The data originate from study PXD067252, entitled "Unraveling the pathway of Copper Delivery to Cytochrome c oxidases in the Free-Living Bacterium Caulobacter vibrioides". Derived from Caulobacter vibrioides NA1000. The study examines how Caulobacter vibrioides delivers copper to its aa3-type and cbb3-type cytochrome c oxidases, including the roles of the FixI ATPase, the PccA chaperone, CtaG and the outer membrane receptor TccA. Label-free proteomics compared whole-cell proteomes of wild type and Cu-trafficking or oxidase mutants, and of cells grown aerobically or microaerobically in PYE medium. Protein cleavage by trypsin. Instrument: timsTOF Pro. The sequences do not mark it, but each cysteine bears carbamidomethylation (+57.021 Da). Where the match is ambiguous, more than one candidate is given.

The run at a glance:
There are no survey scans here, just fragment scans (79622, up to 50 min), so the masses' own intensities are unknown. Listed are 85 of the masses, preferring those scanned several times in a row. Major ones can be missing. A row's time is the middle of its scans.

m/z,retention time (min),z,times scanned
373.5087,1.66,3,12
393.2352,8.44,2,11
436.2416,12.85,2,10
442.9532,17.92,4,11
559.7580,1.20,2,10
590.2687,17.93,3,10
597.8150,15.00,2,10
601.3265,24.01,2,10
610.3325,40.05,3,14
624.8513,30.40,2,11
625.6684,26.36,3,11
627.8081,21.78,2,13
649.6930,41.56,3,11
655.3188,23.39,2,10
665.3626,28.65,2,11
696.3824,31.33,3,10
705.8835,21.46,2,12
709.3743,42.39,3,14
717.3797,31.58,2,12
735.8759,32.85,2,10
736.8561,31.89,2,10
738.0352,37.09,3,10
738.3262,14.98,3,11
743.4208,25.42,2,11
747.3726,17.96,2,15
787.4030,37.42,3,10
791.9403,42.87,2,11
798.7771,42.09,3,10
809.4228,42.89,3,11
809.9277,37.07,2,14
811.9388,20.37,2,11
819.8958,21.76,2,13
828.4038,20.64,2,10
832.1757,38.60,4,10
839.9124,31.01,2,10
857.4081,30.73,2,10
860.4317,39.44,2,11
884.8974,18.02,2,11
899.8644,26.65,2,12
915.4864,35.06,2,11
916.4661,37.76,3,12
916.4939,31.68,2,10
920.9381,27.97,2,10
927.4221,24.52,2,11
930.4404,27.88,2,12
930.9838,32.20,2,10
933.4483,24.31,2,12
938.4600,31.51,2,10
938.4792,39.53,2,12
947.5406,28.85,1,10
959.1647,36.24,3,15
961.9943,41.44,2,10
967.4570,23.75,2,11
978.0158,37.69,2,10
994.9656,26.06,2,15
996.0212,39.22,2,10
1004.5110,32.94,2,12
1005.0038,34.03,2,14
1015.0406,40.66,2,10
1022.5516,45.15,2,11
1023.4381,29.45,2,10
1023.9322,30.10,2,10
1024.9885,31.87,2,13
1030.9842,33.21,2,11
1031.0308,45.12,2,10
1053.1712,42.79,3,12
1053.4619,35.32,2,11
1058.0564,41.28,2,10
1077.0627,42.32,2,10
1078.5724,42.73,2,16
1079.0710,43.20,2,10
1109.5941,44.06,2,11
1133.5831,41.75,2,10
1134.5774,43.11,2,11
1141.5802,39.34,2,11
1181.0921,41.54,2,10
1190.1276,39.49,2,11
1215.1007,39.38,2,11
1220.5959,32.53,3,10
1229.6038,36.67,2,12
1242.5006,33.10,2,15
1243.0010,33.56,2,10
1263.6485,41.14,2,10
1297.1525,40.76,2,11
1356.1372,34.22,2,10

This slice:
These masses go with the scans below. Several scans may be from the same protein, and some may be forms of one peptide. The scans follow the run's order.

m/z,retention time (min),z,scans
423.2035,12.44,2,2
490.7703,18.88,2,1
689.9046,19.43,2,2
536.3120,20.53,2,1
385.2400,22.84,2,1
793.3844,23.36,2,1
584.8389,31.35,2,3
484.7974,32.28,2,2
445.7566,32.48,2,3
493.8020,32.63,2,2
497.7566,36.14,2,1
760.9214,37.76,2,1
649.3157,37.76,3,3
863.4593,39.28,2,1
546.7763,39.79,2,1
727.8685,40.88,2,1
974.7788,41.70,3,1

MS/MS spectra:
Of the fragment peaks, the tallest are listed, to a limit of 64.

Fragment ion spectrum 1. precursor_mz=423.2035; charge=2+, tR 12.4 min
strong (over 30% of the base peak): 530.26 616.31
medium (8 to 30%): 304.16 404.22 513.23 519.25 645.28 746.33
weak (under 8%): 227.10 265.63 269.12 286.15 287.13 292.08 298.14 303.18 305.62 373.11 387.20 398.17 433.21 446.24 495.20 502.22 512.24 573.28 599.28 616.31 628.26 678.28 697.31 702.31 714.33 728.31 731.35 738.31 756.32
Candidate: VTDPEER, very high, 99%
Fragment matches: internal PE 227.10 | y4++ 265.63 | y2-H2O 286.15 | y2-NH3 287.13 | b3-H2O 298.14 | y2 304.16 | y3 433.21 | y4-H2O 512.24 | y4-NH3 513.23 | y4 530.26 | y5-NH3 628.26 | y5 645.28 | y6 746.33

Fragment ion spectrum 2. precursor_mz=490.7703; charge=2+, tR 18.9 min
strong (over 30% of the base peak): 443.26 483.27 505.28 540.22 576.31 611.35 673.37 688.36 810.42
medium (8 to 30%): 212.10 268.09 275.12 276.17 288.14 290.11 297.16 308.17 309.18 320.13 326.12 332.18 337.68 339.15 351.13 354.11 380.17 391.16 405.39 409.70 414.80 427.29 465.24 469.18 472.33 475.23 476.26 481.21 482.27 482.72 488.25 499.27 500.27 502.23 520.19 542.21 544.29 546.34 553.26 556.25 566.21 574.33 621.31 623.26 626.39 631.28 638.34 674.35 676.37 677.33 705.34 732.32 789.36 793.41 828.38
Candidate: no peptide assigned

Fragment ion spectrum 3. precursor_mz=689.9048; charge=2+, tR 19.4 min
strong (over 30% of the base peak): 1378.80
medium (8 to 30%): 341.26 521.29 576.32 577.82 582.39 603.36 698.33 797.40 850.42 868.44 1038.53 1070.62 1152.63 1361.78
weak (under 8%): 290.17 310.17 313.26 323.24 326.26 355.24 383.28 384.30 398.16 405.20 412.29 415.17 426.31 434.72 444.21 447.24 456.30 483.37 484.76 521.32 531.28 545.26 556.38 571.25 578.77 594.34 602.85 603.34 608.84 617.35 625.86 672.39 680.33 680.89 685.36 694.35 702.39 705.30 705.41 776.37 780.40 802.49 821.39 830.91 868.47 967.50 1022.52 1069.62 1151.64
Candidate: KVLAVAVHNHYK, very high, 99%
Fragment matches: y2 310.17 | a3 313.26 | b3-H2O 323.24 | b3 341.26 | b4 412.29 | internal NHY 415.17 | y7++ 434.72 | y3 447.24 | y10++ 576.32 | b6 582.39 | y11-NH3++ 617.35 | y11++ 625.86 | p-H2O++ 680.89 | y5 698.33 | y6 797.40 | y7 868.44 | y8 967.50 | y9 1038.53 | b10 1069.62 | y10 1151.64

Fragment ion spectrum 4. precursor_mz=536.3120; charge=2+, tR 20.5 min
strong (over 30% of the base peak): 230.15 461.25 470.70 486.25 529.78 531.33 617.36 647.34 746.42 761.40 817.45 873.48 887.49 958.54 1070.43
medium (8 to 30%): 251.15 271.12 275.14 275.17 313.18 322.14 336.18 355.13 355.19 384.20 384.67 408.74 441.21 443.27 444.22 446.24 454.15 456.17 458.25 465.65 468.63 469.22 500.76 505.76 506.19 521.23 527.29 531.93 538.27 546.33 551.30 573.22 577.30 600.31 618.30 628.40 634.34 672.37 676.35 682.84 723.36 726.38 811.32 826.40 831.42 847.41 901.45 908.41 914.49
Candidate: IAAAQASLAQK, high, 90%
Fragment matches: y2 275.17 | y8++ 408.74 | y5 546.33 | y6 617.36 | y9 887.49 | y10 958.54

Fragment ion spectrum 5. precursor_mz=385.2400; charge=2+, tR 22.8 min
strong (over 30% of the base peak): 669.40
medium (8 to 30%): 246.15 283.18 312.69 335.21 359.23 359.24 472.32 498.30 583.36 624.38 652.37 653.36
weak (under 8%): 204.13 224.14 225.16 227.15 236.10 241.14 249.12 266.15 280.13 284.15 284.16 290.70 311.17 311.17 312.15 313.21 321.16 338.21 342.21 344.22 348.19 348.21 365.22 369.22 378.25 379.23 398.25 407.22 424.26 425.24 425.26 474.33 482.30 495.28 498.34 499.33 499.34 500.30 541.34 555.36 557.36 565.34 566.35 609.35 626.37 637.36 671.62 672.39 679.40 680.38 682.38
Candidate: no reliable match

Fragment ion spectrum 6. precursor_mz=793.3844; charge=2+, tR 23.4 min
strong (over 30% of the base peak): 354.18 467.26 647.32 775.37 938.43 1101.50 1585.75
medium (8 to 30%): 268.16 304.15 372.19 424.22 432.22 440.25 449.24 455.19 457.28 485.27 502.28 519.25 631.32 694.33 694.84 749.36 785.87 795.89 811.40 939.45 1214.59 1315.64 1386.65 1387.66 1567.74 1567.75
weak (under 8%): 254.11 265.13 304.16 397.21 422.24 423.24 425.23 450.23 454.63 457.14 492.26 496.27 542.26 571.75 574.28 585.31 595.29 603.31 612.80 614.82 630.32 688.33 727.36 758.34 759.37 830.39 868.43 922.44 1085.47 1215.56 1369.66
Candidate: AQATLYYQQSQER, very high, 99%
Fragment matches: b3-NH3 254.11 | y2 304.16 | b4-H2O 354.18 | b4 372.19 | y3 432.22 | internal ATLY 449.24 | internal YYQ 455.19 | a5 457.28 | b5-H2O 467.26 | b5 485.27 | y4 519.25 | b6-H2O 630.32 | b6-NH3 631.32 | y5 647.32 | y12-NH3++ 749.36 | y6-NH3 758.34 | y6 775.37 | b7 811.40 | b8-NH3 922.44 | y7 938.43 | b8 939.45 | y8 1101.50 | y9 1214.59 | y10 1315.64 | y11-NH3 1369.66 | y11 1386.65 | y11 isotope 1387.66

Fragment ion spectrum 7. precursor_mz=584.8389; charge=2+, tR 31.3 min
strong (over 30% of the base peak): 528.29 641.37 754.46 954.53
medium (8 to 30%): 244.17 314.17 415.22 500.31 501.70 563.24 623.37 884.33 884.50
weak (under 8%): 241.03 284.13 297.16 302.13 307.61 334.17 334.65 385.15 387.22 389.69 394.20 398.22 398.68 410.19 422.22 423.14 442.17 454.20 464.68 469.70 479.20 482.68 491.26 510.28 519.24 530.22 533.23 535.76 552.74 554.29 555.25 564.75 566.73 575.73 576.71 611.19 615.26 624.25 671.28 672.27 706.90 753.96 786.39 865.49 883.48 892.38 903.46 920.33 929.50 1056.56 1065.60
Candidate: ITAEIIPANAR, very high, 99%
Fragment matches: internal TAE-H2O 284.13 | internal TAE 302.13 | internal AEI 314.17 | a4 387.22 | b4 415.22 | b5-H2O 510.28 | y5 528.29 | b6-H2O 623.37 | y6 641.37 | y7 754.46 | y8-H2O 865.49 | y8 883.48 | y9 954.53

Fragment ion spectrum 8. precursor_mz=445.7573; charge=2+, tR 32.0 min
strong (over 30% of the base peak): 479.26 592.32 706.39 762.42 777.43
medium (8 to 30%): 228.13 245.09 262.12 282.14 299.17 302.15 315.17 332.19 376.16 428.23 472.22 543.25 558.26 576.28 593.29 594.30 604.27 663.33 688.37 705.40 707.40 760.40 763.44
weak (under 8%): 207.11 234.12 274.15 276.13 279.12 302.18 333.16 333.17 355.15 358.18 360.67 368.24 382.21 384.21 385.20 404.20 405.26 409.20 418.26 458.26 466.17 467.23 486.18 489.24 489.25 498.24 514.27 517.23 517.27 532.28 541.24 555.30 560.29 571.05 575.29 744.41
Candidate: IALNFNAK, high, 90%
Fragment matches: internal ALN 299.17 | y3-NH3 315.17 | y3 332.19 | internal FNA 333.16 | internal NFN 376.16 | y4 479.26 | y5-NH3 576.28 | y6 706.39 | b7 744.41 | y7-NH3 760.40 | y7 777.43

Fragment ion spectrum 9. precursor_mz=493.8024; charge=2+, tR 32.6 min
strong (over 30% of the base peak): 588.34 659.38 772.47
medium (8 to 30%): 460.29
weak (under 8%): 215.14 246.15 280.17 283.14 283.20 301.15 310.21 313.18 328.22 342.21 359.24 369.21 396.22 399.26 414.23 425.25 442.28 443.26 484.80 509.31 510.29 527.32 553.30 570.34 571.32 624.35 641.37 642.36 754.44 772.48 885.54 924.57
Candidate: TLLAQTLAR, very high, 99%
Fragment matches: b2 215.14 | y2 246.15 | internal AQT-H2O 283.14 | internal AQT 301.15 | internal LAQ 313.18 | b3 328.22 | y3-NH3 342.21 | y3 359.24 | b4 399.26 | internal LAQT 414.23 | y4-H2O 442.28 | y4-NH3 443.26 | y4 460.29 | p-H2O++ 484.80 | b5-H2O 509.31 | b5 527.32 | y5-H2O 570.34 | y5-NH3 571.32 | y5 588.34 | y6-H2O 641.37 | y6-NH3 642.36 | y6 659.38 | y7 772.47 | y8 885.54

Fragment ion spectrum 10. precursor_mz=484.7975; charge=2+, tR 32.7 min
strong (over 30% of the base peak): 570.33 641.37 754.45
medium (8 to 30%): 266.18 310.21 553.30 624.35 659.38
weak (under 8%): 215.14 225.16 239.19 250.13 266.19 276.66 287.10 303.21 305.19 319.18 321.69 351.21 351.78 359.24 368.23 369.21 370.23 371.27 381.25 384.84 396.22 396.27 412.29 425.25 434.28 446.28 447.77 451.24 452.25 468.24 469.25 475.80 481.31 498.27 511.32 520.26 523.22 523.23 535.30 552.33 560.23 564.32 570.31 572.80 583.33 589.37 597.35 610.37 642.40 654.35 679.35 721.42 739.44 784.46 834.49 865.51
Against scan 9, this peptide measures about 18.01 Da lighter. Recurring here: that scan's b2 and y3. Moved by the same mass: scan 9's y5 to 570.33, y6 to 641.37, y7 to 754.45.
Candidate: TLLAQT(-h2o)LAR, high, 90%
Fragment matches: b2 215.14 | b3-H2O 310.21 | y3 359.24 | y7-NH3++ 369.21 | b4-H2O 381.25 | internal LAQT(-h2o) 396.22 | y4-NH3 425.25 | y8++ 434.28 | p-H2O++ 475.80 | y5-H2O 552.33 | y5-NH3 553.30 | y5 570.33 | y6-NH3 624.35 | y6 641.37 | y7 754.45

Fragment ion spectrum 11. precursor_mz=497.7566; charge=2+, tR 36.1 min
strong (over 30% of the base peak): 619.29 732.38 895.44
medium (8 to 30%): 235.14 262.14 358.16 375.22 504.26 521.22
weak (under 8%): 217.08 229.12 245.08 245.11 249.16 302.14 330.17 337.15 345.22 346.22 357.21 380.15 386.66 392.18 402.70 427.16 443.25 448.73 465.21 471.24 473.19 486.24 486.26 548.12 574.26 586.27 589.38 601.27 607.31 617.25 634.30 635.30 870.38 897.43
Candidate: VYIDEIDK, very high, 99%
Fragment matches: internal DE-CO 217.08 | internal ID 229.12 | a2 235.14 | internal DE 245.08 | y2-NH3 245.11 | y2 262.14 | y3-H2O 357.21 | internal IDE 358.16 | y3 375.22 | internal YID 392.18 | internal IDEI 471.24 | internal DEID 473.19 | y4-H2O 486.26 | y4 504.26 | internal YIDE 521.22 | y5-H2O 601.27 | y5 619.29 | y6 732.38 | y7 895.44

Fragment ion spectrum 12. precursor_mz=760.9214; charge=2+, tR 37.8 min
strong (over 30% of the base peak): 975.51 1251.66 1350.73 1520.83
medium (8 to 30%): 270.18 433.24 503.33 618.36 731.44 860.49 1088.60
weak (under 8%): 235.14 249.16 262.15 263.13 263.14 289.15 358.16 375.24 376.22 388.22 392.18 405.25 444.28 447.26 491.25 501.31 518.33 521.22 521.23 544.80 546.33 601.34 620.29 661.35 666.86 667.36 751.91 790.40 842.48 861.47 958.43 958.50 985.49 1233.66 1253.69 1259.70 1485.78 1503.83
Candidate: GIVYIDEIDKISR, very high, 99%
Fragment matches: internal VY-CO 235.14 | y2 262.15 | internal VY 263.14 | b3 270.18 | internal IDE 358.16 | y3 375.24 | internal IVY 376.22 | internal YID 392.18 | a4 405.25 | b4 433.24 | internal VYID 491.25 | y4 503.33 | a5 518.33 | internal YIDE 521.22 | y9++ 544.80 | b5 546.33 | y5-NH3 601.34 | y5 618.36 | b6 661.35 | y11-H2O++ 666.86 | y11-NH3++ 667.36 | y6 731.44 | p-H2O++ 751.91 | b7 790.40 | y7-H2O 842.48 | y7 860.49 | y8-NH3 958.50 | y8 975.51 | y9 1088.60 | y10-H2O 1233.66 | y10 1251.66 | b11 1259.70 | y11 1350.73 | p 1520.83

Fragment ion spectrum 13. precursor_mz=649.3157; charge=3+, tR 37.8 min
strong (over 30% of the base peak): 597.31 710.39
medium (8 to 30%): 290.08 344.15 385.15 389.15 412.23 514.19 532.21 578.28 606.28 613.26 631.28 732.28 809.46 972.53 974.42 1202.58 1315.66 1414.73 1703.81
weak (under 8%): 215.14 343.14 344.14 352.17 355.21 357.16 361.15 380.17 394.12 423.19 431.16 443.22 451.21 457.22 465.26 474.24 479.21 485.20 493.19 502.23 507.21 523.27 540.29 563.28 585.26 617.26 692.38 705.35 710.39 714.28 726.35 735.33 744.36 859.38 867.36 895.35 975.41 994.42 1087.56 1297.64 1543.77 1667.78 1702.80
Candidate: EICEVLDDYVIGQGHAK, very high, 99%
Fragment matches: a2 215.14 | internal CE 290.08 | internal LDD 344.15 | y3 355.21 | internal GQGH 380.17 | b3-H2O 385.15 | internal CEV 389.15 | internal DDY 394.12 | y4 412.23 | internal VLDD 443.22 | internal DDYV 493.19 | internal ICEV 502.23 | internal LDDY 507.21 | b4-H2O 514.19 | b4 532.21 | y5 540.29 | y6 597.31 | b5-H2O 613.26 | b5 631.28 | y7 710.39 | b6-H2O 726.35 | b6 744.36 | y8 809.46 | b7 859.38 | y9 972.53 | b8 974.42 | y10 1087.56 | y11 1202.58 | y12 1315.66 | y13 1414.73 | y14 1543.77 | y15 1703.81

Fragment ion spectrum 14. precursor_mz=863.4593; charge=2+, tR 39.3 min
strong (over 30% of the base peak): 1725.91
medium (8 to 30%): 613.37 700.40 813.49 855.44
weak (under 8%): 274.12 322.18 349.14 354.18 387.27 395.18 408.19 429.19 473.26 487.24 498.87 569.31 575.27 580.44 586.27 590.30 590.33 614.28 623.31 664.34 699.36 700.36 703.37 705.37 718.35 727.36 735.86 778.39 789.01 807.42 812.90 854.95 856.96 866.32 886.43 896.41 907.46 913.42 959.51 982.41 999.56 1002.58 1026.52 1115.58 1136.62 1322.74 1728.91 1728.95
Candidate: LGFSNAHWISPELVR, very high, 99%
Fragment matches: y3 387.27 | b6 590.30 | y5 613.37 | a7 699.36 | y6 700.40 | b13-NH3++ 718.35 | b7 727.36 | y13++ 778.39 | y7 813.49 | p-NH3++ 854.95 | b8-NH3 896.41 | b8 913.42 | y8 999.56 | b9 1026.52 | y9 1136.62 | p 1725.91

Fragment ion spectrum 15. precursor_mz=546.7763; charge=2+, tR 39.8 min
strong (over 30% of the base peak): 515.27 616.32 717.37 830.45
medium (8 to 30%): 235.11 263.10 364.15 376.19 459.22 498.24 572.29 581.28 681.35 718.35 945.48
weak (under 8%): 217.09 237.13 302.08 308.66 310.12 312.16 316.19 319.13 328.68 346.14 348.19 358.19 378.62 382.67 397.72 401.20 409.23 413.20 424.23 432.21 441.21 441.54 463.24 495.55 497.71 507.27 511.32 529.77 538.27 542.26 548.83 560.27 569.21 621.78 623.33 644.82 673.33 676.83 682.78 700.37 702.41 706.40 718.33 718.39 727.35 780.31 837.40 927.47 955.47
Candidate: FDLTTPWGR, very high, 99%
Fragment matches: a2 235.11 | b2 263.10 | y5++ 308.66 | internal LTT 316.19 | a3 348.19 | y3-NH3 401.20 | b4-H2O 459.22 | y4-NH3 498.24 | y4 515.27 | p-NH3++ 538.27 | b5-H2O 560.27 | y5 616.32 | y6 717.37 | y7 830.45 | y8-H2O 927.47 | y8 945.48

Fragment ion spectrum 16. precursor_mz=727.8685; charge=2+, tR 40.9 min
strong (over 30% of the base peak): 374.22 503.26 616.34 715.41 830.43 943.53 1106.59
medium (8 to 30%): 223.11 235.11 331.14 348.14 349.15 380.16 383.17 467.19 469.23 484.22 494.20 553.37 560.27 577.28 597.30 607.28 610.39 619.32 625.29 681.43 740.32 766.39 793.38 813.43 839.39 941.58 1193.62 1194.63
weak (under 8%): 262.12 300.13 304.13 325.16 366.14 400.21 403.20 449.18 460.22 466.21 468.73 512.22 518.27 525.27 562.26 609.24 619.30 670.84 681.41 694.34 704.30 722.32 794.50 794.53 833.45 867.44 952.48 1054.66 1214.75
Candidate: GGFSYLDVIEAQR, very high, 99%
Fragment matches: internal FS 235.11 | b3 262.12 | b4-H2O 331.14 | b4 349.15 | y3 374.22 | a5 484.22 | b5-H2O 494.20 | y4 503.26 | b5 512.22 | y10++ 597.30 | b6-H2O 607.28 | y5 616.34 | b6 625.29 | y11++ 670.84 | y6 715.41 | b7-H2O 722.32 | b7 740.32 | y7-NH3 813.43 | y7 830.43 | b8 839.39 | y8 943.53 | b9 952.48 | y9 1106.59 | y10 1193.62 | y10 isotope 1194.63
Apparently also in the isolation window: NQGTIFLAGPPLVK, charge 2, m/z 727.92; its peaks: b3 300.13 | y5 553.37 | y6 610.39 | y7 681.43 | y9 941.58 | y10 1054.66

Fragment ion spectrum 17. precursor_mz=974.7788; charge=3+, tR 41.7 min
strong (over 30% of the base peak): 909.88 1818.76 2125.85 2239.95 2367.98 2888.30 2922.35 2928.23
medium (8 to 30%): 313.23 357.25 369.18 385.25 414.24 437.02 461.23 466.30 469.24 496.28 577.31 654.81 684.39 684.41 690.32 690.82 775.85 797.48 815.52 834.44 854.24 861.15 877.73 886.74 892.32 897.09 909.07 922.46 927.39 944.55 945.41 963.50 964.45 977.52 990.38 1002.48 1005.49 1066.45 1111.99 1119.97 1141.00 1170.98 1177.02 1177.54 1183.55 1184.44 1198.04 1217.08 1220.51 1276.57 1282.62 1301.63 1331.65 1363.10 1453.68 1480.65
Candidate: VVATLAEIFCPPAESASHDPANDHSADT, high, 90%
Fragment matches: b5-H2O 466.30 | b7 684.39 | b8 797.48 | y18++ 909.88 | y9 927.39 | b9 944.55 | y21++ 1119.97 | y24++ 1276.57 | y18 1818.76 | y20 2125.85 | y22 2367.98

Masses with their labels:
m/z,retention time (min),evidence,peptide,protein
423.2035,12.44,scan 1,VTDPEER,clpX
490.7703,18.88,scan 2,unassigned,-
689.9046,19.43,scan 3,KVLAVAVHNHYK,clpX
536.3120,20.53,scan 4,IAAAQASLAQK,Cobalt-zinc-cadmium resistance protein czcC (A0A0H3CAK6)
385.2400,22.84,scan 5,unassigned,-
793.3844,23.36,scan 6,AQATLYYQQSQER,Cobalt-zinc-cadmium resistance protein czcC (A0A0H3CAK6)
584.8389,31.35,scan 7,ITAEIIPANAR,Cobalt-zinc-cadmium resistance protein czcC (A0A0H3CAK6)
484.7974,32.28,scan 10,TLLAQT(-h2o)LAR,clpX
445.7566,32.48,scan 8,IALNFNAK,tolA
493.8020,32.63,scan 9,TLLAQTLAR,clpX
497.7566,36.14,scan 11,VYIDEIDK,clpX
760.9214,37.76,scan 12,GIVYIDEIDKISR,clpX
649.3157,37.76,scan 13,EICEVLDDYVIGQGHAK,clpX
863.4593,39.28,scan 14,LGFSNAHWISPELVR,ctpA
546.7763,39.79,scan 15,FDLTTPWGR,ctpA
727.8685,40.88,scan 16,GGFSYLDVIEAQR,Cobalt-zinc-cadmium resistance protein czcC (A0A0H3CAK6)
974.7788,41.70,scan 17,VVATLAEIFCPPAESASHDPANDHSADT,ArsR-family transcriptional regulator (A0A0H3CDJ3)

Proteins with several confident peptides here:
- Scans 1, 3, 9, 10, 11, 12 and 13: 6 peptides of ATP-dependent Clp protease ATP-binding subunit ClpX (clpX, B8GX14). These scans cover residues 68-96, 125-133, 178-190 and 272-278 of its 420 residues.
- Scans 4, 6, 7 and 16: 4 peptides of Cobalt-zinc-cadmium resistance protein czcC (CCNA_02471, A0A0H3CAK6). These scans cover residues 92-104, 329-339, 346-356 and 368-380 of its 421 residues.
- Scans 14 and 15: 2 peptides of Protein tyrosine phosphatase CtpA (ctpA, A0A0H3C5L5). These scans cover residues 4-12 and 29-43 of its 221 residues.